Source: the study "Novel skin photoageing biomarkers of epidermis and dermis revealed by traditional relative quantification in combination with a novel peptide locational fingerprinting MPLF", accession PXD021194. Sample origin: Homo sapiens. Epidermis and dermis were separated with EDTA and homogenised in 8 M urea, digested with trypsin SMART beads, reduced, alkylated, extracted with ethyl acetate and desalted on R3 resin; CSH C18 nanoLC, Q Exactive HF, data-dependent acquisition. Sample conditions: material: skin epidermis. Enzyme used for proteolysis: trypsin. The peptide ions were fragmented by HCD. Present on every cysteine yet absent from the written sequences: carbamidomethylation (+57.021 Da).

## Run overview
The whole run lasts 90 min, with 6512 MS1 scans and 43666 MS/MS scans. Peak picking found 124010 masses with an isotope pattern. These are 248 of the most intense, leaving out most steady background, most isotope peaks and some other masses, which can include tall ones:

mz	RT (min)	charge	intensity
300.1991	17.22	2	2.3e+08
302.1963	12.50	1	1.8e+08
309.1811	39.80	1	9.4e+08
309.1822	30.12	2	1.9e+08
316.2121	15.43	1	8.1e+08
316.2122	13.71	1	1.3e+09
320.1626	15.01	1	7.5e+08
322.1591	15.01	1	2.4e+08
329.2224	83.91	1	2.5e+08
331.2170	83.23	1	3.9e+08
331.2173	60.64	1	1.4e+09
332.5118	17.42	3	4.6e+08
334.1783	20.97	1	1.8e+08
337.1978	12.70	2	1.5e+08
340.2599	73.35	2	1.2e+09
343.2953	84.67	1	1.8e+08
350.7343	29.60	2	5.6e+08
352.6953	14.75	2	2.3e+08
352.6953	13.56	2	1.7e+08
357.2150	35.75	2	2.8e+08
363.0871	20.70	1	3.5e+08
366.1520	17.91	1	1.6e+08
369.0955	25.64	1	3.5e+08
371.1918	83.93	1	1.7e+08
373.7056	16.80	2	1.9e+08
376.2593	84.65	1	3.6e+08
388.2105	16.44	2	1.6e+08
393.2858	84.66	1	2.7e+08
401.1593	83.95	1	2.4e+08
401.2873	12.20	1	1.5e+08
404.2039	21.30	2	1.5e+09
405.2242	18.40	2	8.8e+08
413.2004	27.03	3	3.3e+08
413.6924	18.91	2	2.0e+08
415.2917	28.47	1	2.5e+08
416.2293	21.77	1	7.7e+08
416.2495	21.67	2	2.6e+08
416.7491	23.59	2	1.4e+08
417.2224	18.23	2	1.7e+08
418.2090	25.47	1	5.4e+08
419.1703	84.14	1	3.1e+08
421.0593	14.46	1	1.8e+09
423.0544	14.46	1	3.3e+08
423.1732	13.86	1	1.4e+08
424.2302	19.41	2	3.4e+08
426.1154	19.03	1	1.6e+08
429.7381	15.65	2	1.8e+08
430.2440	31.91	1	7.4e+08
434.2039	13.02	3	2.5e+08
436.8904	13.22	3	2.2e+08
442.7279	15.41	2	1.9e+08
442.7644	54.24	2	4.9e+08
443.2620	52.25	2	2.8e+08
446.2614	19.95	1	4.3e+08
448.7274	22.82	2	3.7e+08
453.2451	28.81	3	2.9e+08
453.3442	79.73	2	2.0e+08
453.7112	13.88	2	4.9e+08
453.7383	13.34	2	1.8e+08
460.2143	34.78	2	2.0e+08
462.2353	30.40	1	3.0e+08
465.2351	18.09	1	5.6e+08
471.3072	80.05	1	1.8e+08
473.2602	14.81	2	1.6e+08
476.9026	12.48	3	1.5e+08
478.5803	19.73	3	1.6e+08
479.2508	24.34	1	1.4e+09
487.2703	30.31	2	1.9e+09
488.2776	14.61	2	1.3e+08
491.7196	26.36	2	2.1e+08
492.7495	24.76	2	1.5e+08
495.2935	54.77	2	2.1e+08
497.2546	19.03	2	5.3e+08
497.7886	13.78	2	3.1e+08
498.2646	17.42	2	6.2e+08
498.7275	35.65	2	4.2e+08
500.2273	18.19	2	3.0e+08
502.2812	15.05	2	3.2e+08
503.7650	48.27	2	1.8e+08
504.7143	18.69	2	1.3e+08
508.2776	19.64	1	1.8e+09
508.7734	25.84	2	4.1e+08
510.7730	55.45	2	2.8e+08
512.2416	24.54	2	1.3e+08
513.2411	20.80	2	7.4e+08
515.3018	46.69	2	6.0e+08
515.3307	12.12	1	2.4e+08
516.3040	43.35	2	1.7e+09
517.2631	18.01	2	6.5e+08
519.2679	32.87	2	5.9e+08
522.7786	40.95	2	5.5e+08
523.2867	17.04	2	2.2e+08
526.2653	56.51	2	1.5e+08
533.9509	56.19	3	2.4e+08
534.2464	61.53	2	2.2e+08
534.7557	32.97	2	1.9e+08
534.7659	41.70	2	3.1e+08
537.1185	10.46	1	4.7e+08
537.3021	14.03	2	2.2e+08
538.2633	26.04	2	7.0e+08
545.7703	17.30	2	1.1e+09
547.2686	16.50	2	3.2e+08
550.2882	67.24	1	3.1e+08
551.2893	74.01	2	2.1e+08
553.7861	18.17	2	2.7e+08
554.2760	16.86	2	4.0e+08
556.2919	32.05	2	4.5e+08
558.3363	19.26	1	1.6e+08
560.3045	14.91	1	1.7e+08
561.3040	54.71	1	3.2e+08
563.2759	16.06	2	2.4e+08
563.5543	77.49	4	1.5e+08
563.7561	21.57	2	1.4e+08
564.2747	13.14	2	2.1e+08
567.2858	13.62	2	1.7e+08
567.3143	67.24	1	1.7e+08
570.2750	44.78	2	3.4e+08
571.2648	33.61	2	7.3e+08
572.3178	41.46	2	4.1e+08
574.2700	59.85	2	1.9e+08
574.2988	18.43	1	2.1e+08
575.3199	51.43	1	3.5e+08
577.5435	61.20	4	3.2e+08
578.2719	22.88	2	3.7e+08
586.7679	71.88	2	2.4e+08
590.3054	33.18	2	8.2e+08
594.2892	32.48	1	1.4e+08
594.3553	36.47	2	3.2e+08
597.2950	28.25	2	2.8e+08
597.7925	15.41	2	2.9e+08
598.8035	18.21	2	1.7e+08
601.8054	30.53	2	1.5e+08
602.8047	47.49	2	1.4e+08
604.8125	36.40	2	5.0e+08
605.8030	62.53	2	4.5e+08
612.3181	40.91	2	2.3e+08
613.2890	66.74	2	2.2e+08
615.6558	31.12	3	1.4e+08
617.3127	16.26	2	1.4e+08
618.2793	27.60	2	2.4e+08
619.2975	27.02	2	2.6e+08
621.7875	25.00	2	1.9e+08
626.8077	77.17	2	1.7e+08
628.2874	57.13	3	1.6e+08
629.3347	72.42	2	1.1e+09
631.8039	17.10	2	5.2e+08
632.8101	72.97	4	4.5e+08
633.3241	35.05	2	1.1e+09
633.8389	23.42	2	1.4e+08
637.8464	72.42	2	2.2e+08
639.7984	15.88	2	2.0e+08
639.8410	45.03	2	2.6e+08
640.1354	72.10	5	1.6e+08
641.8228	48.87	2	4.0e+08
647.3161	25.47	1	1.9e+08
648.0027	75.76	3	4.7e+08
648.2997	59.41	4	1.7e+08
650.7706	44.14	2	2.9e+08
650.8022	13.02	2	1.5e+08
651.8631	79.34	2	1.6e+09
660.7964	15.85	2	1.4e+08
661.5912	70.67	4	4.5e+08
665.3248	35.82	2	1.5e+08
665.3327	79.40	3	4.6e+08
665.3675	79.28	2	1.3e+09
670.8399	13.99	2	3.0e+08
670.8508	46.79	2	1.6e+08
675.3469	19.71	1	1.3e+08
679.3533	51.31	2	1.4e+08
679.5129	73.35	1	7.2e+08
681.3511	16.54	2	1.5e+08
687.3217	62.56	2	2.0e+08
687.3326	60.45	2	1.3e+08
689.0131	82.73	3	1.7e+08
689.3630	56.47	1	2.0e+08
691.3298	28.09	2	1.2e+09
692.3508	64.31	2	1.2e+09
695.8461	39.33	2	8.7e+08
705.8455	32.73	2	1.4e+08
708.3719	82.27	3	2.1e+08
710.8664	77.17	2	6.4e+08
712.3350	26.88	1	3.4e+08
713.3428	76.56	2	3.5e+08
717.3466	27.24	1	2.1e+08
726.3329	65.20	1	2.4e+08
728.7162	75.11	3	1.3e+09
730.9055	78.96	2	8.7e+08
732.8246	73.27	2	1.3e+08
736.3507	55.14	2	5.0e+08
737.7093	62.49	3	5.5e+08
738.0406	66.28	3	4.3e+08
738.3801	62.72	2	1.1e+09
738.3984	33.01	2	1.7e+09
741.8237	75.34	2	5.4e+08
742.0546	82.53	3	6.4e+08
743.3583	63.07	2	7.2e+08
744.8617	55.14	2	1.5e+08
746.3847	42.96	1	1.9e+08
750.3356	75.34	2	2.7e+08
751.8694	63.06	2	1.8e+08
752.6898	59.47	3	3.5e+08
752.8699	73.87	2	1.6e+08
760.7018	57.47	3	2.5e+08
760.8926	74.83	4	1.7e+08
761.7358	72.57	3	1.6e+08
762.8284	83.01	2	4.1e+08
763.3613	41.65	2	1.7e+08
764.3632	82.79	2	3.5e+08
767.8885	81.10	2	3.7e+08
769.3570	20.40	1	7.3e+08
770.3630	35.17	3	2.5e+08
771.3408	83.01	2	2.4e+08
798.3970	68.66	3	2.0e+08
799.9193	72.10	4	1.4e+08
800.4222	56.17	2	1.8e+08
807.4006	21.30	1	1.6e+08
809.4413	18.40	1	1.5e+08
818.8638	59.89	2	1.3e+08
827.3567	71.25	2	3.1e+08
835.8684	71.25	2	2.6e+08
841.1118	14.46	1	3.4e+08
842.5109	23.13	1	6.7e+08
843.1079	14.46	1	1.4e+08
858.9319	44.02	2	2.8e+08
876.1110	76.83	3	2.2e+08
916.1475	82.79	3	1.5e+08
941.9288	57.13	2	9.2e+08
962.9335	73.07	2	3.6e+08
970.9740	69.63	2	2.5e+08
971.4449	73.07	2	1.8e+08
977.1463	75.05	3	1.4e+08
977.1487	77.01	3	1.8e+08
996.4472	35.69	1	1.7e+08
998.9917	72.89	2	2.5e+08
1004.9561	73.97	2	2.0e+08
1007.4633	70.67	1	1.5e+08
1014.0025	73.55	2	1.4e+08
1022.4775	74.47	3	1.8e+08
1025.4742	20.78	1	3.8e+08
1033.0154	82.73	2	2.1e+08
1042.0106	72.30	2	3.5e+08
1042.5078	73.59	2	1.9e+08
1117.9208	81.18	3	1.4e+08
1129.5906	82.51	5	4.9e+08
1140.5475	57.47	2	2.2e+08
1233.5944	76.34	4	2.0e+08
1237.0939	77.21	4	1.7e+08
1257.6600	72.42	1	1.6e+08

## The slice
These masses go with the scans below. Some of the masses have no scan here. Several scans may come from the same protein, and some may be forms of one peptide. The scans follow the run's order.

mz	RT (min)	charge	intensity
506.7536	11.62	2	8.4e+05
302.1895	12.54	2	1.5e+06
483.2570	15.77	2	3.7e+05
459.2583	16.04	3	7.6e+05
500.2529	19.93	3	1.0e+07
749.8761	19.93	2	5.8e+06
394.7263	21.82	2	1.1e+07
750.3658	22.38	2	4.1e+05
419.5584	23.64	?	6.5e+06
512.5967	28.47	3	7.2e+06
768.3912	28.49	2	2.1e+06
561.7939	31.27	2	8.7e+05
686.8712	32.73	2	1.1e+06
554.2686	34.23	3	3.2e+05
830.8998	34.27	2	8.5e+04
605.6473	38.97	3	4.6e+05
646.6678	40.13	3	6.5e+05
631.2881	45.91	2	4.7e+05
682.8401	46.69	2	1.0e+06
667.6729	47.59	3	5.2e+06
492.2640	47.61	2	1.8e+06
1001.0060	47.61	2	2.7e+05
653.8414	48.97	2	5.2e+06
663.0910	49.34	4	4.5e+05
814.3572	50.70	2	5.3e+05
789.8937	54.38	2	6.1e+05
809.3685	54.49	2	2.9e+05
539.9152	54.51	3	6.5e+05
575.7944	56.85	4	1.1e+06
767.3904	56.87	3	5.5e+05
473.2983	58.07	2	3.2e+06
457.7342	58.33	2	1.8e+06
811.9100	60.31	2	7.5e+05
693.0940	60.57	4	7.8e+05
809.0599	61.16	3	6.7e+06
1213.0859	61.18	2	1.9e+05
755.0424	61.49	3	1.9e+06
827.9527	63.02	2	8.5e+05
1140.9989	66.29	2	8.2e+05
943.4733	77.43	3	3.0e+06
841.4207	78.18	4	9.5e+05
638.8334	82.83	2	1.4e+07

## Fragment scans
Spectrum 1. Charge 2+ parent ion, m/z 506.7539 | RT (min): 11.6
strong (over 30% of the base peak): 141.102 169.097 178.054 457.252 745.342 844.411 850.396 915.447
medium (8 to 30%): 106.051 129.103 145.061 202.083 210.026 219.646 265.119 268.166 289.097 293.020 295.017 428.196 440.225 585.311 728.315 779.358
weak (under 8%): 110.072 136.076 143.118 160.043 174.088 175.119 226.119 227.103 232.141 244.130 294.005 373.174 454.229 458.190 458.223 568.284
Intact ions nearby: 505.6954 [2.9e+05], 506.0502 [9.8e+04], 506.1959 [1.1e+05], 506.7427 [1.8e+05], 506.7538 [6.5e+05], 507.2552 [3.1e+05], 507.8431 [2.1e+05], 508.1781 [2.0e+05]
Best hit: PAVCQPQGR (99%)
Fragment matches: 175.119 is y(1)+; 232.141 is y(2)+; 457.252 is y(4)+; 585.311 is y(5)+; 745.342 is y(6)+; 373.174 is y(6)++; 844.411 is y(7)+; 915.447 is y(8)+; 458.223 is y(8)++; 169.097 is b(2)+; 268.166 is b(3)+; 428.196 is b(4)+; 440.225 is y(4)-NH3+; 568.284 is y(5)-NH3+; 728.315 is y(6)-NH3+; 141.102 is a(2)+; 226.119 is int(QP); 289.097 is int(CQ)

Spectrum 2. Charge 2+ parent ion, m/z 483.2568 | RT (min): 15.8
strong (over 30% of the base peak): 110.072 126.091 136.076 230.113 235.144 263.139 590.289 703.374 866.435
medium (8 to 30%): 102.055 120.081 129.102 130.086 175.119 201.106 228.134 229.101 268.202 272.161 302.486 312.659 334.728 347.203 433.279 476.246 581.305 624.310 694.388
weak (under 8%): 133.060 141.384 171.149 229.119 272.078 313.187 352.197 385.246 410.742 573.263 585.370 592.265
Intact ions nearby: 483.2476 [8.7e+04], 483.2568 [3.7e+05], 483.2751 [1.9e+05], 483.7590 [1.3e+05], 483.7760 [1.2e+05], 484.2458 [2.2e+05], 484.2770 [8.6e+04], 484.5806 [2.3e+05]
Best hit: VYINEATR (99%)
Fragment matches: 175.119 is y(1)+; 347.203 is y(3)+; 476.246 is y(4)+; 590.289 is y(5)+; 703.374 is y(6)+; 866.435 is y(7)+; 263.139 is b(2)+; 230.113 is y(4)-NH3++; 573.263 is y(5)-NH3+; 235.144 is a(2)+; 228.134 is int(IN); 102.055 is Imm-E; 136.076 is Imm-Y

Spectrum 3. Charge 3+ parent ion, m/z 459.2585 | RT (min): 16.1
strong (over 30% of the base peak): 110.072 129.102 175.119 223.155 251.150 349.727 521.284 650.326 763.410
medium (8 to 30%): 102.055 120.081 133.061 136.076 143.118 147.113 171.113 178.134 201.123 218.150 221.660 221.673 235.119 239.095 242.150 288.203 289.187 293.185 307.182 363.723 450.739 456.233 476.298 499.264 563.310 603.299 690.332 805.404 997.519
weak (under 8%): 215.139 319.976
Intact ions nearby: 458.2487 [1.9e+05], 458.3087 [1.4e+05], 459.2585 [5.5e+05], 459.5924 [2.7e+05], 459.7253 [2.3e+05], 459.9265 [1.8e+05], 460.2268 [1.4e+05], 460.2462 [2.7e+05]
Best hit: HLKPHLEGAAFR (99%)
Fragment matches: 175.119 is y(1)+; 521.284 is y(5)+; 650.326 is y(6)+; 763.410 is y(7)+; 450.739 is y(8)++; 997.519 is y(9)+; 499.264 is y(9)++; 563.310 is y(10)++; 251.150 is b(2)+; 476.298 is b(4)+; 307.182 is b(5)++; 363.723 is b(6)++; 223.155 is a(2)+; 235.119 is int(PH); 102.055 is Imm-E; 110.072 is Imm-H; 120.081 is Imm-F

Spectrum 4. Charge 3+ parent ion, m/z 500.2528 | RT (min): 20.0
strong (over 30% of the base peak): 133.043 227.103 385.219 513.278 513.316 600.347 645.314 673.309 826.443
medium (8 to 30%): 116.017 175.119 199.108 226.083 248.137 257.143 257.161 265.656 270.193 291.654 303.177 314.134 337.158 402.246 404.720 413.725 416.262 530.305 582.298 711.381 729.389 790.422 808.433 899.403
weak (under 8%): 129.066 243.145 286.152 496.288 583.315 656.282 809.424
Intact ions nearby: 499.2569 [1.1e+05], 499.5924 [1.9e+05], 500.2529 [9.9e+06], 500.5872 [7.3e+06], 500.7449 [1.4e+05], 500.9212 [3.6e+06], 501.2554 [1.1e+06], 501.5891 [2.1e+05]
Best hit: RLDQCPESPLQR (99%)
Fragment matches: 175.119 is y(1)+; 303.177 is y(2)+; 416.262 is y(3)+; 513.316 is y(4)+; 257.161 is y(4)++; 600.347 is y(5)+; 729.389 is y(6)+; 826.443 is y(7)+; 413.725 is y(7)++; 270.193 is b(2)+; 385.219 is b(3)+; 513.278 is b(4)+; 257.143 is b(4)++; 673.309 is b(5)+; 337.158 is b(5)++; 899.403 is b(7)+; 286.152 is y(2)-NH3+; 496.288 is y(4)-NH3+; 583.315 is y(5)-NH3+; 711.381 is y(6)-H2O+; 808.433 is y(7)-H2O+; 404.720 is y(7)-H2O++; 248.137 is b(4)-H2O++; 656.282 is b(5)-NH3+; 645.314 is a(5)+; 199.108 is int(PE-CO); 227.103 is int(PE); 314.134 is int(PES); 133.043 is Imm-C(cam)

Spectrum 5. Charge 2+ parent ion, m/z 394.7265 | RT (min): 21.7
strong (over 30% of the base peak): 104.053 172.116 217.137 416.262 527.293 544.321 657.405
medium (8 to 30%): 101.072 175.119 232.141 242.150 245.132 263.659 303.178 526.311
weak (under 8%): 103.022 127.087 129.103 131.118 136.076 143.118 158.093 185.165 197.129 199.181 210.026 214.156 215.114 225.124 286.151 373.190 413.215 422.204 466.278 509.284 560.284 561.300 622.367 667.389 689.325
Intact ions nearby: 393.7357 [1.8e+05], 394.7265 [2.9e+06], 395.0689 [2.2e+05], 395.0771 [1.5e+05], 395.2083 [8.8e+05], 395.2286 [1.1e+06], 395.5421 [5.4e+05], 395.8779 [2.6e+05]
Best hit: MLQLAGR (99%)
Fragment matches: 175.119 is y(1)+; 232.141 is y(2)+; 303.178 is y(3)+; 416.262 is y(4)+; 544.321 is y(5)+; 657.405 is y(6)+; 245.132 is b(2)+; 373.190 is b(3)+; 158.093 is y(1)-NH3+; 215.114 is y(2)-NH3+; 286.151 is y(3)-NH3+; 527.293 is y(5)-NH3+; 217.137 is a(2)+; 214.156 is int(LQ-CO); 242.150 is int(LQ); 101.072 is Imm-Q; 104.053 is Imm-M

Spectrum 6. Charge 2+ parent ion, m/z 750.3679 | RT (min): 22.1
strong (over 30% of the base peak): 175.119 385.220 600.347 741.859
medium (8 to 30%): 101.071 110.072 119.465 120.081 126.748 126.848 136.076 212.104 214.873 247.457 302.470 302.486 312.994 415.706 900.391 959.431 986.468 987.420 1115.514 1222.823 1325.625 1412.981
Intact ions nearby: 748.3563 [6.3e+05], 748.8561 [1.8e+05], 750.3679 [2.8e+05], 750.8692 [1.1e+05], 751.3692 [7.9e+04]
Against scan 4, this peptide measures about 0.98 Da heavier. Recurring here: that scan's b(3)+, y(1)+ and y(5)+. Shifted by that mass: that scan's b(7)+ to 900.391.
Best hit: RLDQ[Deamidated]CPESPLQR (85%); something else (15%)
Fragment matches: 175.119 is y(1)+; 600.347 is y(5)+; 986.468 is y(8)+; 1115.514 is y(9)+; 385.220 is b(3)+; 900.391 is b(7)+; 987.420 is b(8)+; 1325.625 is b(11)+; 959.431 is a(8)+; 741.859 is prec-NH3++; 101.071 is Imm-Q

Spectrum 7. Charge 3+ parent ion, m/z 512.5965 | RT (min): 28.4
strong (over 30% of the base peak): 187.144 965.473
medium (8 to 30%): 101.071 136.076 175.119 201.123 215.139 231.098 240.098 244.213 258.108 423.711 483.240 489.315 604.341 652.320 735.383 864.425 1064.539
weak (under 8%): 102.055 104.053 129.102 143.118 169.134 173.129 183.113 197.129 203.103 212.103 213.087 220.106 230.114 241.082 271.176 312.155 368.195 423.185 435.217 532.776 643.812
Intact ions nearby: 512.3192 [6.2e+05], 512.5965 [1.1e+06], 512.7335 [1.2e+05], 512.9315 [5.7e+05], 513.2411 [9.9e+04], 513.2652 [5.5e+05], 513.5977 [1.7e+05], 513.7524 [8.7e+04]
Best hit: TLQEVTEMDSVKR (99%)
Fragment matches: 175.119 is y(1)+; 489.315 is y(4)+; 604.341 is y(5)+; 735.383 is y(6)+; 368.195 is y(6)++; 864.425 is y(7)+; 965.473 is y(8)+; 483.240 is y(8)++; 1064.539 is y(9)+; 532.776 is y(9)++; 215.139 is b(2)+; 423.711 is y(7)-H2O++; 652.320 is y(11)-H2O++; 197.129 is b(2)-H2O+; 187.144 is a(2)+; 173.129 is int(VT-CO); 183.113 is int(VT-H2O); 201.123 is int(VT); 203.103 is int(TE-CO); 213.087 is int(TE-H2O); 230.114 is int(QE-CO); 231.098 is int(TE); 240.098 is int(QE-H2O); 258.108 is int(QE); 101.071 is Imm-Q; 102.055 is Imm-E; 104.053 is Imm-M

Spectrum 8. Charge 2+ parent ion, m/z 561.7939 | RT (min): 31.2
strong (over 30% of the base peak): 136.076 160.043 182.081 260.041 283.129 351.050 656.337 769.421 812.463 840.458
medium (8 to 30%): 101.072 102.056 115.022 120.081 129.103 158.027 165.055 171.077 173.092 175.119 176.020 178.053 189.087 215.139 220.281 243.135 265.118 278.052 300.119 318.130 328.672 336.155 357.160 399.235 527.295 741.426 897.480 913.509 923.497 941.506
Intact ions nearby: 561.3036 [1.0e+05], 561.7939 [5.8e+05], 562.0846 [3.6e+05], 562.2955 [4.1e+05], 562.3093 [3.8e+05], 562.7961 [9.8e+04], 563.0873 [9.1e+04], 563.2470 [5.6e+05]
Best hit: ARLEGEIATY (99%)
Fragment matches: 182.081 is y(1)+; 283.129 is y(2)+; 527.295 is b(5)+; 656.337 is b(6)+; 328.672 is b(6)++; 769.421 is b(7)+; 840.458 is b(8)+; 941.506 is b(9)+; 265.118 is y(2)-H2O+; 336.155 is y(3)-H2O+; 923.497 is b(9)-H2O+; 741.426 is a(7)+; 812.463 is a(8)+; 913.509 is a(9)+; 173.092 is int(AT); 215.139 is int(LE-CO); 243.135 is int(LE); 399.235 is int(RLE); 102.056 is Imm-E; 136.076 is Imm-Y

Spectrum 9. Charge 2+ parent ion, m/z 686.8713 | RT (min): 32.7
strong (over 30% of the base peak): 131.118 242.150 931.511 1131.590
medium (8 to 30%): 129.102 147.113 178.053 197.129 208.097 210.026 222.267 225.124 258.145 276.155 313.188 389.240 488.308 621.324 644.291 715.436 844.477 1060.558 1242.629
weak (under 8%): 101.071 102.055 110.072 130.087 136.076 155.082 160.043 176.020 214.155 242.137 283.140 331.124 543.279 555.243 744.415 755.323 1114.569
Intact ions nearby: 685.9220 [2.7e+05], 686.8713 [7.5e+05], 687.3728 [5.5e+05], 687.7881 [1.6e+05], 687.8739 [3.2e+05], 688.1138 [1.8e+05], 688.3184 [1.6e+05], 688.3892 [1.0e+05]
Best hit: IQAESENIVLEK (99%)
Fragment matches: 147.113 is y(1)+; 276.155 is y(2)+; 389.240 is y(3)+; 488.308 is y(4)+; 715.436 is y(6)+; 844.477 is y(7)+; 931.511 is y(8)+; 1060.558 is y(9)+; 1131.590 is y(10)+; 242.150 is b(2)+; 313.188 is b(3)+; 129.102 is y(1)-H2O+; 130.087 is y(1)-NH3+; 258.145 is y(2)-H2O+; 1114.569 is y(10)-NH3+; 1242.629 is y(11)-NH3+; 621.324 is y(11)-H2O++; 225.124 is b(2)-NH3+; 755.323 is b(7)-NH3+; 214.155 is a(2)+; 331.124 is int(SEN); 101.071 is Imm-Q; 102.055 is Imm-E

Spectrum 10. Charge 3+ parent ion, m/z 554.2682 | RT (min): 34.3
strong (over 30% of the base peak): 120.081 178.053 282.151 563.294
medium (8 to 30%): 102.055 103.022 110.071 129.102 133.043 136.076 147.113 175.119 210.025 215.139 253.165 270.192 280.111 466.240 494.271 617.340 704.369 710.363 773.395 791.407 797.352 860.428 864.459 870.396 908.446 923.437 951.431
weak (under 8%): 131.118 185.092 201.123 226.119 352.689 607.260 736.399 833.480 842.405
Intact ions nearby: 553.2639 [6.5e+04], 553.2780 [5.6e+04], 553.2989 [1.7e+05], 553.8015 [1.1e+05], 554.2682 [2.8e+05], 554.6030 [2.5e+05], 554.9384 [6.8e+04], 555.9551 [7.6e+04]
Best hit: LRPSYSSCFPQYR (99%)
Fragment matches: 175.119 is y(1)+; 466.240 is y(3)+; 563.294 is y(4)+; 282.151 is y(4)++; 710.363 is y(5)+; 870.396 is y(6)+; 270.192 is b(2)+; 617.340 is b(5)+; 704.369 is b(6)+; 352.689 is b(6)++; 791.407 is b(7)+; 951.431 is b(8)+; 253.165 is b(2)-NH3+; 773.395 is b(7)-H2O+; 923.437 is a(8)+; 185.092 is int(PS); 226.119 is int(PQ); 120.081 is Imm-F; 133.043 is Imm-C(cam); 136.076 is Imm-Y

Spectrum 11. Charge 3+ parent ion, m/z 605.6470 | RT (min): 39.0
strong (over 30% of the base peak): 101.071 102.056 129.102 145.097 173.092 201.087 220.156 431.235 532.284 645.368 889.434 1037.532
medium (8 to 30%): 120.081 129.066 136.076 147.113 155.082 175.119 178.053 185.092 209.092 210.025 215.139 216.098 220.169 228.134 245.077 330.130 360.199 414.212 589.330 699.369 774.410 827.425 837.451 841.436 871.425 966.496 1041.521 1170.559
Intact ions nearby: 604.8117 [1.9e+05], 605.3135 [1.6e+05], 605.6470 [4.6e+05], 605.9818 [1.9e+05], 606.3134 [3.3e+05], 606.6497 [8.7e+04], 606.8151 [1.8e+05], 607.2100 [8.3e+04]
Best hit: AEELKQQVDELTAANR (99%)
Fragment matches: 175.119 is y(1)+; 360.199 is y(3)+; 431.235 is y(4)+; 532.284 is y(5)+; 645.368 is y(6)+; 774.410 is y(7)+; 889.434 is y(8)+; 201.087 is b(2)+; 330.130 is b(3)+; 699.369 is b(6)+; 827.425 is b(7)+; 414.212 is b(7)++; 1041.521 is b(9)+; 1170.559 is b(10)+; 871.425 is y(8)-H2O+; 173.092 is a(2)+; 215.139 is int(LT); 228.134 is int(QV); 245.077 is int(DE); 101.071 is Imm-Q; 102.056 is Imm-E

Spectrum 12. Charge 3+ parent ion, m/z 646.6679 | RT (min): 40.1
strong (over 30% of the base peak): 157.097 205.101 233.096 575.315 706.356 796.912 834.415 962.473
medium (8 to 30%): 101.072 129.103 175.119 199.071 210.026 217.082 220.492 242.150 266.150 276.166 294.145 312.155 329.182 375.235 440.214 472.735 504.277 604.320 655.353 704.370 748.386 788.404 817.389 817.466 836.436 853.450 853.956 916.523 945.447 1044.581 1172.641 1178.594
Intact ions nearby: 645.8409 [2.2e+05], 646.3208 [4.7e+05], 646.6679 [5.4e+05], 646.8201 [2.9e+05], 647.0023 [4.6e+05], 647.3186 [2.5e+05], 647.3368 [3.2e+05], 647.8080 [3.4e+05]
Best hit: TMLPGEHQQVLSNLQSR (98%)
Fragment matches: 175.119 is y(1)+; 704.370 is y(6)+; 916.523 is y(8)+; 1044.581 is y(9)+; 1172.641 is y(10)+; 655.353 is y(11)++; 748.386 is y(13)++; 796.912 is y(14)++; 853.450 is y(15)++; 233.096 is b(2)+; 788.404 is y(14)-NH3++; 205.101 is a(2)+; 329.182 is int(LQS); 101.072 is Imm-Q; 853.956 is y(15)++ 13C

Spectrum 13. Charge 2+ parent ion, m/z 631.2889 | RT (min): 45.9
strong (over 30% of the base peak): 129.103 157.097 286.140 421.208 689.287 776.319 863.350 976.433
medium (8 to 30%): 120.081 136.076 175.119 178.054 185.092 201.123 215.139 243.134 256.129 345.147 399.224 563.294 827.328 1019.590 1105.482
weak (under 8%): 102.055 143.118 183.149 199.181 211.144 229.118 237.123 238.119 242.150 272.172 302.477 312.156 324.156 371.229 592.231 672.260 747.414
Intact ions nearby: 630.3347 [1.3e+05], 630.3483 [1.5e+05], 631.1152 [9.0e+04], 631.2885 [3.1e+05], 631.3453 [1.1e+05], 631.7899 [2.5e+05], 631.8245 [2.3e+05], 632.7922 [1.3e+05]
Best hit: [Carbamyl]-IEISSPCCPR (90%)
Fragment matches: 175.119 is y(1)+; 272.172 is y(2)+; 592.231 is y(4)+; 689.287 is y(5)+; 345.147 is y(5)++; 776.319 is y(6)+; 863.350 is y(7)+; 976.433 is y(8)+; 1105.482 is y(9)+; 157.097 is b(1)+; 286.140 is b(2)+; 399.224 is b(3)+; 672.260 is y(5)-NH3+; 129.103 is a(1)+; 371.229 is a(3)+; 185.092 is int(SP); 201.123 is int(IS); 215.139 is int(EI-CO); 243.134 is int(EI); 102.055 is Imm-E

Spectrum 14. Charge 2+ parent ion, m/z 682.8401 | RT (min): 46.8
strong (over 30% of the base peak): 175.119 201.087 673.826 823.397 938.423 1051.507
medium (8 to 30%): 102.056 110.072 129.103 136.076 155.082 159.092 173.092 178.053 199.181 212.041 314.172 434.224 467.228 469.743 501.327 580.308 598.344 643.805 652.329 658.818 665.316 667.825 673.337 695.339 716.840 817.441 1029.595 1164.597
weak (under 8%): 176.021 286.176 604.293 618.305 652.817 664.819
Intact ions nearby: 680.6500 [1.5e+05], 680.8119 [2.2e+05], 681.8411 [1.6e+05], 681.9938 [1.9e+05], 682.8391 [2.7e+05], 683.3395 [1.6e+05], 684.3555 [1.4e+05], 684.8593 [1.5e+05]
Best hit: AEIIDQDLYER (99%)
Fragment matches: 175.119 is y(1)+; 467.228 is y(3)+; 580.308 is y(4)+; 695.339 is y(5)+; 823.397 is y(6)+; 938.423 is y(7)+; 1051.507 is y(8)+; 1164.597 is y(9)+; 201.087 is b(2)+; 314.172 is b(3)+; 652.329 is b(6)-H2O+; 173.092 is a(2)+; 286.176 is a(3)+; 102.056 is Imm-E; 136.076 is Imm-Y

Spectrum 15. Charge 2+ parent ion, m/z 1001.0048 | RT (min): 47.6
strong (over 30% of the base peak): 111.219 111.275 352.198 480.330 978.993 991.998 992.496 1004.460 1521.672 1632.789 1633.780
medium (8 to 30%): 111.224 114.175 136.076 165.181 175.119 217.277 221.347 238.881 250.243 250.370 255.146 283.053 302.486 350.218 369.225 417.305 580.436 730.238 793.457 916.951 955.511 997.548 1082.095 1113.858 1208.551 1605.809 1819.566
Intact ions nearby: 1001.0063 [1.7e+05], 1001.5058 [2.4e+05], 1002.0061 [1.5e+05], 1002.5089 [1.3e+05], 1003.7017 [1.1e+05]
Best hit: LPLRPSEGFPNYCTPPR (90%)
Fragment matches: 175.119 is y(1)+; 369.225 is y(3)+; 1004.460 is y(8)+; 1208.551 is y(10)+; 1521.672 is y(13)+; 480.330 is b(4)+; 793.457 is b(7)+; 997.548 is b(9)+; 1632.789 is b(14)+; 255.146 is y(2)-NH3+; 352.198 is y(3)-NH3+; 991.998 is prec-H2O++; 992.496 is prec-NH3++; 136.076 is Imm-Y; 1633.780 is b(14)+ 13C

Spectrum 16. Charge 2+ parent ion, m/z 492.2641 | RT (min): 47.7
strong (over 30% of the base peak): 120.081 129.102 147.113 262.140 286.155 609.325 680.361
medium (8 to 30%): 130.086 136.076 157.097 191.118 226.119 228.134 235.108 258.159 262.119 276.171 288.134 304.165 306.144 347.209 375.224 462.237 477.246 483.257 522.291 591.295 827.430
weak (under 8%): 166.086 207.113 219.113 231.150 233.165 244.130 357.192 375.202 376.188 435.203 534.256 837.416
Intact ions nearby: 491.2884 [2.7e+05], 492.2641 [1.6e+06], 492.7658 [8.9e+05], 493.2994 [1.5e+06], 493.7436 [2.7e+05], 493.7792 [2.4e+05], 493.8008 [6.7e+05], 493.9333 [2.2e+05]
Best hit: [Carbamyl]-FLASIFDK (80%); [Carbamyl]-FLASFIDK (5%); something else (15%)
The order of two neighbouring residues is in doubt.
Fragment matches for the first candidate: 147.113 is y(1)+; 262.140 is y(2)+; 522.291 is y(4)+; 609.325 is y(5)+; 680.361 is y(6)+; 304.165 is b(2)+; 375.202 is b(3)+; 462.237 is b(4)+; 837.416 is b(7)+; 129.102 is y(1)-H2O+; 130.086 is y(1)-NH3+; 244.130 is y(2)-H2O+; 286.155 is b(2)-H2O+; 357.192 is b(3)-H2O+; 276.171 is a(2)+; 347.209 is a(3)+; 483.257 is prec-H2O++; 376.188 is int(IFD); 120.081 is Imm-F

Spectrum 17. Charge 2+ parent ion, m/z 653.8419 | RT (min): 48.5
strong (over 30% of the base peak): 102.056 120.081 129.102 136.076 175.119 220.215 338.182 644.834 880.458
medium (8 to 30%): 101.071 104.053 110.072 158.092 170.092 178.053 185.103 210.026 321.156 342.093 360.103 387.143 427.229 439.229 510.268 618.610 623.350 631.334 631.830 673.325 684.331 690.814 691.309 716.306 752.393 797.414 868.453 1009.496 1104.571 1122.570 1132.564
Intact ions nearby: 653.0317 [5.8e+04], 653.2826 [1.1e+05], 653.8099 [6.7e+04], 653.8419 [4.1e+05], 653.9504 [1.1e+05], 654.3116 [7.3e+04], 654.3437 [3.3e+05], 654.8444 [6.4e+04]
Best hit: [Formyl]-ARLEGEIATYR (65%); something else (35%)
Fragment matches: 175.119 is y(1)+; 338.182 is y(2)+; 439.229 is y(3)+; 510.268 is y(4)+; 623.350 is y(5)+; 752.393 is y(6)+; 684.331 is b(6)+; 797.414 is b(7)+; 868.453 is b(8)+; 1132.564 is b(10)+; 158.092 is y(1)-NH3+; 321.156 is y(2)-NH3+; 1104.571 is a(10)+; 644.834 is prec-H2O++; 102.056 is Imm-E; 136.076 is Imm-Y

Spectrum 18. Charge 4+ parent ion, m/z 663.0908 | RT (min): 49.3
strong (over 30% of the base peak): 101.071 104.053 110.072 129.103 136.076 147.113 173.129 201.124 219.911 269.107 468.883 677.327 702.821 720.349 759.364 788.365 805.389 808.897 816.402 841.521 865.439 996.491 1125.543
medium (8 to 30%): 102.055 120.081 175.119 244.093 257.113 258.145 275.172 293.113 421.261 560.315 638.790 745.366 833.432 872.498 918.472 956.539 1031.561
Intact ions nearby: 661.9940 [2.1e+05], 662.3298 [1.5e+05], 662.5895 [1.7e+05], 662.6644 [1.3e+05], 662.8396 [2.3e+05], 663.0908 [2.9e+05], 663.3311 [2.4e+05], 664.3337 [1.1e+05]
Best hit: MDQQIKEHEHQLVLLQCEIQK via the M+2 peak (90%)
Fragment matches: 147.113 is y(1)+; 275.172 is y(2)+; 677.327 is y(5)+; 805.389 is y(6)+; 918.472 is y(7)+; 1031.561 is y(8)+; 638.790 is b(10)++; 702.821 is b(11)++; 468.883 is b(11)+++; 759.364 is b(12)++; 808.897 is b(13)++; 865.439 is b(14)++; 129.103 is y(1)-H2O+; 258.145 is y(2)-NH3+; 788.365 is y(6)-NH3+; 244.093 is int(DQ); 101.071 is Imm-Q; 102.055 is Imm-E; 104.053 is Imm-M; 110.072 is Imm-H

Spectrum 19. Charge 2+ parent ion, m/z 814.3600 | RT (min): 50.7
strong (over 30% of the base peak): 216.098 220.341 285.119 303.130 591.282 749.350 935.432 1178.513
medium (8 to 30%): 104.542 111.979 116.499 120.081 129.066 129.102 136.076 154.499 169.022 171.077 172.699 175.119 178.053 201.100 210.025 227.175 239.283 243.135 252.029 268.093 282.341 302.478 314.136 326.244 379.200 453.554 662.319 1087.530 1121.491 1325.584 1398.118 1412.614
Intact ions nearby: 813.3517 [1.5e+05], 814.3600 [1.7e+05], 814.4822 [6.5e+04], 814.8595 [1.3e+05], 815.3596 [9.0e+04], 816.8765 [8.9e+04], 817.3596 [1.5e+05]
Best hit: TNSFGGEWSAPDTMK (99%)
Fragment matches: 379.200 is y(3)+; 591.282 is y(5)+; 662.319 is y(6)+; 749.350 is y(7)+; 935.432 is y(8)+; 1121.491 is y(10)+; 1178.513 is y(11)+; 1325.584 is y(12)+; 1412.614 is y(13)+; 216.098 is b(2)+; 303.130 is b(3)+; 129.102 is y(1)-H2O+; 285.119 is b(3)-H2O+; 314.136 is int(PDT); 120.081 is Imm-F

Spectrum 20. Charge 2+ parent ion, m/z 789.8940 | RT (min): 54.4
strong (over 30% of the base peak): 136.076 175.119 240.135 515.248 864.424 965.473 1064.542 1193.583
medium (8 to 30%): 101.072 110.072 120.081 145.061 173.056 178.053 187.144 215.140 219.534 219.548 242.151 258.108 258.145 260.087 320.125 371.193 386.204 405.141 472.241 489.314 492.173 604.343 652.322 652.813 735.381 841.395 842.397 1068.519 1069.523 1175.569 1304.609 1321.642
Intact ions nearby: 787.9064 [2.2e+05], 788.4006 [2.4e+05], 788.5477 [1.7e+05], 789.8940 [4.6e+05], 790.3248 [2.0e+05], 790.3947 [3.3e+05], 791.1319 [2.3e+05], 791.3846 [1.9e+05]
Against scan 7, the neutral mass is about 43.01 Da heavier. Recurring here: scan 7's y(1)+, y(4)+, y(5)+, y(6)+, y(7)+, y(8)+ and y(9)+. Moved by the same mass: that scan's b(2)+ to 258.145.
Best hit: [Carbamyl]-TLQEVTEMDSVKR (90%)
Fragment matches: 175.119 is y(1)+; 489.314 is y(4)+; 604.343 is y(5)+; 735.381 is y(6)+; 864.424 is y(7)+; 965.473 is y(8)+; 1064.542 is y(9)+; 1193.583 is y(10)+; 1321.642 is y(11)+; 145.061 is b(1)+; 258.145 is b(2)+; 386.204 is b(3)+; 515.248 is b(4)+; 1175.569 is y(10)-H2O+; 1304.609 is y(11)-NH3+; 652.322 is y(11)-H2O++; 652.813 is y(11)-NH3++; 240.135 is b(2)-H2O+; 242.151 is int(LQ); 258.108 is int(QE); 371.193 is int(LQE); 101.072 is Imm-Q

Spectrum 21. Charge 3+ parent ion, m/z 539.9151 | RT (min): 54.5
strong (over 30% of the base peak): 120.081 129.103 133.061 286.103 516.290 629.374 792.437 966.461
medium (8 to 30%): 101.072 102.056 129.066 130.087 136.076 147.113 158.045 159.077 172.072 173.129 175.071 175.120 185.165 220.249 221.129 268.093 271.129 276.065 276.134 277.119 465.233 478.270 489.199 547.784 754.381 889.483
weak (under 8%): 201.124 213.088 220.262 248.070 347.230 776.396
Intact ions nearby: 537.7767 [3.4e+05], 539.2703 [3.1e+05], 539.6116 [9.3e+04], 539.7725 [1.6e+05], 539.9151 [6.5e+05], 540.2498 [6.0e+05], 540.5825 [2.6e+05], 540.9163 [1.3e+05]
Best hit: DCTFKPDFEMTVK (99%)
Fragment matches: 147.113 is y(1)+; 347.230 is y(3)+; 478.270 is y(4)+; 754.381 is y(6)+; 966.461 is y(8)+; 547.784 is y(9)++; 276.065 is b(2)+; 129.103 is y(1)-H2O+; 130.087 is y(1)-NH3+; 248.070 is a(2)+; 489.199 is int(PDFE); 102.056 is Imm-E; 120.081 is Imm-F

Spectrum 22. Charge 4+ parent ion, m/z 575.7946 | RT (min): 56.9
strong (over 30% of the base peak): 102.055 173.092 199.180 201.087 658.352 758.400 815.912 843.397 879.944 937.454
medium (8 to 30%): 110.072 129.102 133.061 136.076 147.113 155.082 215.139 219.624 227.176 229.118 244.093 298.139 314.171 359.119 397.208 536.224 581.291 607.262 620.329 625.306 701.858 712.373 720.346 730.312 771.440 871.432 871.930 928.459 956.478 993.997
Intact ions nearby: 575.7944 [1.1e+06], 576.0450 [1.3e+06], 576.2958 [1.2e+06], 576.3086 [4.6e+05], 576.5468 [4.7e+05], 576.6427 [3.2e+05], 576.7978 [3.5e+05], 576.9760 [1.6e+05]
Best hit: AEIIDQDLYERLEHGQATAK (99%)
Fragment matches: 147.113 is y(1)+; 712.373 is y(7)+; 620.329 is y(11)++; 701.858 is y(12)++; 758.400 is y(13)++; 815.912 is y(14)++; 879.944 is y(15)++; 937.454 is y(16)++; 625.306 is y(16)+++; 993.997 is y(17)++; 201.087 is b(2)+; 314.171 is b(3)+; 129.102 is y(1)-H2O+; 871.432 is y(15)-NH3++; 173.092 is a(2)+; 199.180 is int(II-CO); 227.176 is int(II); 229.118 is int(ID); 244.093 is int(DQ); 359.119 is int(DQD); 102.055 is Imm-E; 110.072 is Imm-H; 136.076 is Imm-Y; 871.930 is y(15)-NH3++ 13C

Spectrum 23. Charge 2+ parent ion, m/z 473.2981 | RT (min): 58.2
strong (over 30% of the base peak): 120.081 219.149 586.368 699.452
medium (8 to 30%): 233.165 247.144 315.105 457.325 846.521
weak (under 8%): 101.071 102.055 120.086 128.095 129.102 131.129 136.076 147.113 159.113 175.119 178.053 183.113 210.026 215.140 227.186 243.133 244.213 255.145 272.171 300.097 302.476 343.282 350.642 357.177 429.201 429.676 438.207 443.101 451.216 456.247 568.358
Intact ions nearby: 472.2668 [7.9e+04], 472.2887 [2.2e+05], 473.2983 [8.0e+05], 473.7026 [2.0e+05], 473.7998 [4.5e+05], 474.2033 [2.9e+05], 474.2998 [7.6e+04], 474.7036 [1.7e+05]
Best hit: VFIPVSKR (95%)
Fragment matches: 175.119 is y(1)+; 586.368 is y(5)+; 699.452 is y(6)+; 846.521 is y(7)+; 247.144 is b(2)+; 568.358 is y(5)-H2O+; 219.149 is a(2)+; 120.081 is Imm-F

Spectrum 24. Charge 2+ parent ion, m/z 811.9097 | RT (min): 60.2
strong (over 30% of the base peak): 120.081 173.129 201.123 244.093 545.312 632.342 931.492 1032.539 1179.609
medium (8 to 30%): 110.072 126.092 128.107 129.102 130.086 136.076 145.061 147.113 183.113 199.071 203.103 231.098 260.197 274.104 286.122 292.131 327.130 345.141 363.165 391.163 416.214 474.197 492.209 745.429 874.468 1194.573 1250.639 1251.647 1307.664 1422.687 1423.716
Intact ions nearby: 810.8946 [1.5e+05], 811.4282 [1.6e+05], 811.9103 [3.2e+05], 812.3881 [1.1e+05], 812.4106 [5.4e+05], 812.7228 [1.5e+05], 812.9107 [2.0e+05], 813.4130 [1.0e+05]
Best hit: unknown

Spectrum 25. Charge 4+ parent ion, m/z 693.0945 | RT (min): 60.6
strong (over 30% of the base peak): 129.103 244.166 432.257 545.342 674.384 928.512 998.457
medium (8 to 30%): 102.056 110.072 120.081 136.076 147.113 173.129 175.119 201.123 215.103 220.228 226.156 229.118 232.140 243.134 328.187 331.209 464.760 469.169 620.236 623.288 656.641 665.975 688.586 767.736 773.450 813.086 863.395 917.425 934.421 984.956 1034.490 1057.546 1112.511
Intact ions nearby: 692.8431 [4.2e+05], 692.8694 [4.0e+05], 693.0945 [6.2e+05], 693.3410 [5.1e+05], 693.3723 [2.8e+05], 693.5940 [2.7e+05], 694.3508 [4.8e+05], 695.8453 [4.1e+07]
Best hit: DSEHIDDETRRALEAEQVEITVGR via the M+1 peak (90%)
Fragment matches: 175.119 is y(1)+; 232.140 is y(2)+; 331.209 is y(3)+; 432.257 is y(4)+; 545.342 is y(5)+; 674.384 is y(6)+; 773.450 is y(7)+; 813.086 is y(21)+++; 469.169 is b(4)+; 934.421 is b(16)++; 623.288 is b(16)+++; 998.457 is b(17)++; 665.975 is b(17)+++; 1112.511 is b(19)++; 688.586 is prec-NH3++++; 102.056 is Imm-E; 110.072 is Imm-H

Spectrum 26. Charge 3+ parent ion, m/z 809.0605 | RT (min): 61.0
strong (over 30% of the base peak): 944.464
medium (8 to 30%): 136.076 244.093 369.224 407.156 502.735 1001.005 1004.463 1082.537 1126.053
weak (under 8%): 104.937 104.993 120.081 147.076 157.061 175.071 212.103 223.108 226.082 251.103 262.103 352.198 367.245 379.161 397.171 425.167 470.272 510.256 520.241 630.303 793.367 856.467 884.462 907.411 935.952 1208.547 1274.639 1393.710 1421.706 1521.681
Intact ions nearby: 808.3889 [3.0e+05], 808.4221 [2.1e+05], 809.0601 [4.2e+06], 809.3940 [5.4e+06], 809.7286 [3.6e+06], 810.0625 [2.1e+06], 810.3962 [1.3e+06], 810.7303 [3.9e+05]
Compared with scan 15, the neutral mass is about 424.16 Da heavier. Recurring here: scan 15's y(3)+, y(8)+, y(10)+ and y(13)+. Shifted by that mass: scan 15's b(9)+ to 1421.706 (b(13)+ here).
Best hit: SSSYLPLRPSEGFPNYCTPPR (99%)
Fragment matches: 369.224 is y(3)+; 470.272 is y(4)+; 630.303 is y(5)+; 793.367 is y(6)+; 907.411 is y(7)+; 1004.463 is y(8)+; 502.735 is y(8)++; 1208.547 is y(10)+; 1521.681 is y(13)+; 944.464 is y(16)++; 1001.005 is y(17)++; 1082.537 is y(18)++; 1126.053 is y(19)++; 175.071 is b(2)+; 262.103 is b(3)+; 425.167 is b(4)+; 1274.639 is b(12)+; 1421.706 is b(13)+; 352.198 is y(3)-NH3+; 935.952 is y(16)-NH3++; 157.061 is b(2)-H2O+; 244.093 is b(3)-H2O+; 407.156 is b(4)-H2O+; 520.241 is b(5)-H2O+; 147.076 is a(2)+; 397.171 is a(4)+; 1393.710 is a(13)+; 212.103 is int(PN); 223.108 is int(SY-CO); 251.103 is int(SY); 367.245 is int(PLR); 120.081 is Imm-F; 136.076 is Imm-Y

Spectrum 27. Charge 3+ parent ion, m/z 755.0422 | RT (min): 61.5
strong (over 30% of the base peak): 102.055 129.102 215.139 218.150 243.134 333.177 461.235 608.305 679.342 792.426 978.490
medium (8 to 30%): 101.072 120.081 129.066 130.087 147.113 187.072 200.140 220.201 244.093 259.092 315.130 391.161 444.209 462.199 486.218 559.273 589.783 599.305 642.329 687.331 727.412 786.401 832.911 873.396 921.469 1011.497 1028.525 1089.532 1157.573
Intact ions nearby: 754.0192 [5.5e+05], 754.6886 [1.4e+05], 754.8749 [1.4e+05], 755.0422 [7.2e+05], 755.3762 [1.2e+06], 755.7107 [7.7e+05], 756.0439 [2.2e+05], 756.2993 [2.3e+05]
Best hit: LEENIKTAEEQGELAFQDAK (99%)
Fragment matches: 147.113 is y(1)+; 218.150 is y(2)+; 333.177 is y(3)+; 461.235 is y(4)+; 608.305 is y(5)+; 679.342 is y(6)+; 792.426 is y(7)+; 921.469 is y(8)+; 978.490 is y(9)+; 832.911 is y(15)++; 243.134 is b(2)+; 486.218 is b(4)+; 599.305 is b(5)+; 1028.525 is b(9)+; 1157.573 is b(10)+; 129.102 is y(1)-H2O+; 130.087 is y(1)-NH3+; 200.140 is y(2)-H2O+; 444.209 is y(4)-NH3+; 1089.532 is y(10)-NH3+; 1011.497 is b(9)-NH3+; 215.139 is a(2)+; 187.072 is int(GE); 244.093 is int(EN); 259.092 is int(EE); 315.130 is int(EQG); 391.161 is int(FQD); 462.199 is int(AFQD); 101.072 is Imm-Q; 102.055 is Imm-E; 120.081 is Imm-F

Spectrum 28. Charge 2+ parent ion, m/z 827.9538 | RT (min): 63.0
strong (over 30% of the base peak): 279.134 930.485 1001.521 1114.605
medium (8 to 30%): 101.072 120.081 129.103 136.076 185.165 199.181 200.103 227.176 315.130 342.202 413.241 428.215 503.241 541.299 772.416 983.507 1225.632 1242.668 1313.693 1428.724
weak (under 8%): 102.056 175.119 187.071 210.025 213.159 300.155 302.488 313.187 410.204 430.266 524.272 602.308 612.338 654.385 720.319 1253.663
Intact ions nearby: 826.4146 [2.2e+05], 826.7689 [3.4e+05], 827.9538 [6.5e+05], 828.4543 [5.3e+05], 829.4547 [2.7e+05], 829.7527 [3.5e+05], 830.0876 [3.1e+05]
Best hit: LLDAQLATGGLVCPAR (99%)
Fragment matches: 175.119 is y(1)+; 503.241 is y(4)+; 602.308 is y(5)+; 772.416 is y(7)+; 930.485 is y(9)+; 1001.521 is y(10)+; 1114.605 is y(11)+; 1242.668 is y(12)+; 1313.693 is y(13)+; 1428.724 is y(14)+; 227.176 is b(2)+; 342.202 is b(3)+; 413.241 is b(4)+; 541.299 is b(5)+; 654.385 is b(6)+; 983.507 is y(10)-H2O+; 1225.632 is y(12)-NH3+; 524.272 is b(5)-NH3+; 199.181 is a(2)+; 185.165 is int(LV-CO); 187.071 is int(DA); 200.103 is int(AQ); 213.159 is int(LV); 300.155 is int(LDA); 313.187 is int(AQL); 315.130 is int(DAQ); 428.215 is int(LDAQ); 101.072 is Imm-Q

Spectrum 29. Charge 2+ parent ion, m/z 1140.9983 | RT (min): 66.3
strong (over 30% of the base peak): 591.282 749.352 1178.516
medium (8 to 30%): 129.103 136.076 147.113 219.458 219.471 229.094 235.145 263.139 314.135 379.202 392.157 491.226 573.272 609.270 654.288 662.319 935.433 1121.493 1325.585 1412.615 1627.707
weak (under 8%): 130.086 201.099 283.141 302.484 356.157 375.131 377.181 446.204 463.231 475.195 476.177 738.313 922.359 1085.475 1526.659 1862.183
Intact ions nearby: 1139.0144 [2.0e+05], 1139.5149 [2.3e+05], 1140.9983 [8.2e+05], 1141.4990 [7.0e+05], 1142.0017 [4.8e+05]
Compared with scan 19, the neutral mass is about 653.28 Da heavier. Shared peaks include scan 19's y(5)+, y(6)+, y(7)+, y(8)+, y(10)+, y(11)+, y(12)+ and y(13)+.
Best hit: YVNNYTNSFGGEWSAPDTMK (99%)
Fragment matches: 147.113 is y(1)+; 379.202 is y(3)+; 591.282 is y(5)+; 662.319 is y(6)+; 749.352 is y(7)+; 935.433 is y(8)+; 1121.493 is y(10)+; 1178.516 is y(11)+; 1325.585 is y(12)+; 1412.615 is y(13)+; 1526.659 is y(14)+; 1627.707 is y(15)+; 263.139 is b(2)+; 377.181 is b(3)+; 491.226 is b(4)+; 654.288 is b(5)+; 129.103 is y(1)-H2O+; 130.086 is y(1)-NH3+; 573.272 is y(5)-H2O+; 738.313 is b(6)-NH3+; 1085.475 is b(9)-H2O+; 235.145 is a(2)+; 463.231 is a(4)+; 201.099 is int(NN-CO); 229.094 is int(NN); 314.135 is int(PDT); 392.157 is int(NNY); 136.076 is Imm-Y

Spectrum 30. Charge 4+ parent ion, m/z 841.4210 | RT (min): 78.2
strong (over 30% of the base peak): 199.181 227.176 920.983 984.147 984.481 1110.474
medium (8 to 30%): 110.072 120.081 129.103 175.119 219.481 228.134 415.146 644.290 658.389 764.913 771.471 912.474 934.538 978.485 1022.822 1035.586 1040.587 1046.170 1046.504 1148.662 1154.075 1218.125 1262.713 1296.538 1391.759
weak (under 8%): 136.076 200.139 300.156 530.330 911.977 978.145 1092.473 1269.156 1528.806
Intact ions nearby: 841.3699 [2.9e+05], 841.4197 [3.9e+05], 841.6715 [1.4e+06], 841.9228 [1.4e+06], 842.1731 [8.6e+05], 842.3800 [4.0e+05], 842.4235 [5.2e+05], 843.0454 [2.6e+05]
Best hit: ILADPSDDTKGFFDPNTHENLTYLQLLER (99%)
Fragment matches: 175.119 is y(1)+; 530.330 is y(4)+; 658.389 is y(5)+; 771.471 is y(6)+; 934.538 is y(7)+; 1035.586 is y(8)+; 1148.662 is y(9)+; 1262.713 is y(10)+; 1391.759 is y(11)+; 1528.806 is y(12)+; 764.913 is y(12)++; 920.983 is y(15)++; 1154.075 is y(19)++; 1218.125 is y(20)++; 984.147 is y(25)+++; 1046.170 is y(27)+++; 227.176 is b(2)+; 911.977 is y(15)-H2O++; 912.474 is y(15)-NH3++; 199.181 is a(2)+; 200.139 is int(NL-CO); 228.134 is int(NL); 300.156 is int(LAD); 415.146 is int(DPSD); 644.290 is int(PSDDTK); 110.072 is Imm-H; 120.081 is Imm-F; 136.076 is Imm-Y; 984.481 is y(25)+++ 13C; 1046.504 is y(27)+++ 13C

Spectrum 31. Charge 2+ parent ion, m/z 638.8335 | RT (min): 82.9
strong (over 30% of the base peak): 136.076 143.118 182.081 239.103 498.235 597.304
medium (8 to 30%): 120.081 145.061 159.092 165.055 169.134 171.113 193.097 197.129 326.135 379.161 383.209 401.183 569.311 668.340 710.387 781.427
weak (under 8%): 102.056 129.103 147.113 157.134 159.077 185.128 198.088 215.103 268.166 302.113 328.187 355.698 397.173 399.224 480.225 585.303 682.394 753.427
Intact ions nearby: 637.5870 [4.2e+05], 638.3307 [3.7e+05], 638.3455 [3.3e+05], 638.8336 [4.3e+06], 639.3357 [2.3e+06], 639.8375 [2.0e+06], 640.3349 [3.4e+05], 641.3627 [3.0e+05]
Best hit: AVPVWDVLASGY (98%)
Fragment matches: 182.081 is y(1)+; 239.103 is y(2)+; 326.135 is y(3)+; 397.173 is y(4)+; 171.113 is b(2)+; 268.166 is b(3)+; 668.340 is b(6)+; 379.161 is y(4)-H2O+; 143.118 is a(2)+; 145.061 is int(SG); 157.134 is int(LA-CO); 159.077 is int(AS); 169.134 is int(VP-CO); 185.128 is int(LA); 197.129 is int(VP); 215.103 is int(DV); 302.113 is int(WD); 328.187 is int(DVL); 383.209 is int(PVW); 399.224 is int(DVLA); 401.183 is int(VWD); 498.235 is int(PVWD); 597.304 is int(PVWDV); 710.387 is int(PVWDVL); 136.076 is Imm-Y; 159.092 is Imm-W

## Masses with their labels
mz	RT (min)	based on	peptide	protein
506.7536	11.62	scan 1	PAVCQPQGR	KPRP (or a close relative)
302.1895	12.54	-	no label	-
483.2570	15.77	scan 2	VYINEATR	EPPK1
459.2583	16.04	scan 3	HLKPHLEGAAFR	TRIM29
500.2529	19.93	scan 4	RLDQCPESPLQR	KPRP (or a close relative)
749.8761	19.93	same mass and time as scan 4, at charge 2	RLDQCPESPLQR	KPRP (or a close relative)
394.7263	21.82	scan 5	MLQLAGR	EPPK1
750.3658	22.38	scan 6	RLDQ[Deamidated]CPESPLQR	KPRP (or a close relative)
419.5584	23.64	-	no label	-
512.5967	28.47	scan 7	TLQEVTEMDSVKR	EPPK1
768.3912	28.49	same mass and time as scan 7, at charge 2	TLQEVTEMDSVKR	EPPK1
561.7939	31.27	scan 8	ARLEGEIATY	KRT36 (or a close relative)
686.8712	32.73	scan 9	IQAESENIVLEK	DST
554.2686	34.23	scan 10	LRPSYSSCFPQYR	KPRP (or a close relative)
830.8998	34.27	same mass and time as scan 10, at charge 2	LRPSYSSCFPQYR	KPRP (or a close relative)
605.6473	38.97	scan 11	AEELKQQVDELTAANR	DST
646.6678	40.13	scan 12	TMLPGEHQQVLSNLQSR	DST (or a close relative)
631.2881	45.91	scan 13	[Carbamyl]-IEISSPCCPR	KPRP (or a close relative)
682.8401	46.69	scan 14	AEIIDQDLYER	EPPK1
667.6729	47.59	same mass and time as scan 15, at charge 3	LPLRPSEGFPNYCTPPR	KPRP (or a close relative)
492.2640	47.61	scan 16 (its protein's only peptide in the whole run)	[Carbamyl]-FLASIFDK (uncertain)	UBE2Q2, if the peptide is right (rests on one peptide)
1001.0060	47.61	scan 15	LPLRPSEGFPNYCTPPR	KPRP (or a close relative)
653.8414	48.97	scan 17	[Formyl]-ARLEGEIATYR (uncertain)	KRT36 (or a close relative), if the peptide is right
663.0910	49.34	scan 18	MDQQIKEHEHQLVLLQCEIQK via the M+2 peak	DST
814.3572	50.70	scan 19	TNSFGGEWSAPDTMK	TRIM29
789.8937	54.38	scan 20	[Carbamyl]-TLQEVTEMDSVKR	EPPK1
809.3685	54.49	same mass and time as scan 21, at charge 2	DCTFKPDFEMTVK	DST
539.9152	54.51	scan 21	DCTFKPDFEMTVK	DST
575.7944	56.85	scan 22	AEIIDQDLYERLEHGQATAK	EPPK1
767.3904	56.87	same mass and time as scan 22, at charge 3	AEIIDQDLYERLEHGQATAK	EPPK1
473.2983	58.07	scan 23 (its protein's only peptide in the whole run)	VFIPVSKR	PKD1L3 (rests on one peptide)
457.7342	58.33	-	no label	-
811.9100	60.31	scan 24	no label	-
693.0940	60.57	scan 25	DSEHIDDETRRALEAEQVEITVGR via the M+1 peak	EPPK1
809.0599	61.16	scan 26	SSSYLPLRPSEGFPNYCTPPR	KPRP (or a close relative)
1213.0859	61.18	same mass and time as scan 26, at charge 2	SSSYLPLRPSEGFPNYCTPPR	KPRP (or a close relative)
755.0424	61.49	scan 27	LEENIKTAEEQGELAFQDAK	KRT80 (or a close relative)
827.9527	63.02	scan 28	LLDAQLATGGLVCPAR	EPPK1
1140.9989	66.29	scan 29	YVNNYTNSFGGEWSAPDTMK	TRIM29
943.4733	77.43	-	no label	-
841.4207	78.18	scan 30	ILADPSDDTKGFFDPNTHENLTYLQLLER	EPPK1
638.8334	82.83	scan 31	AVPVWDVLASGY	EPPK1

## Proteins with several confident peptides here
- Scans 1, 4, 6, 10, 13, 15 and 26: 6 peptides of Keratinocyte proline-rich protein (KPRP, Q5T749). These scans cover residues 169-177, 210-222, 279-299, 327-336 and 387-398 of its 579 residues.
- Scans 2, 5, 7, 14, 20, 22, 25, 28, 30 and 31: 9 peptides of Epiplakin (EPPK1, P58107). These scans cover residues 394-409, 575-594, 1717-1745, 1767-1774, 2091-2114, 2414-2420, 2533-2544 and 2742-2754 of its 5088 residues.
- Scans 3, 19 and 29: 3 peptides of Tripartite motif-containing protein 29 (TRIM29, Q14134). These scans cover residues 198-209 and 450-469 of its 588 residues.
- Scans 9, 11, 12, 18 and 21: 5 peptides of Isoform 3 of Dystonin (DST, Q03001-3). These scans cover residues 673-689, 1361-1376, 1593-1604, 1849-1869 and 1875-1887 of its 2649 residues. 1 of the peptides could also come from a close relative.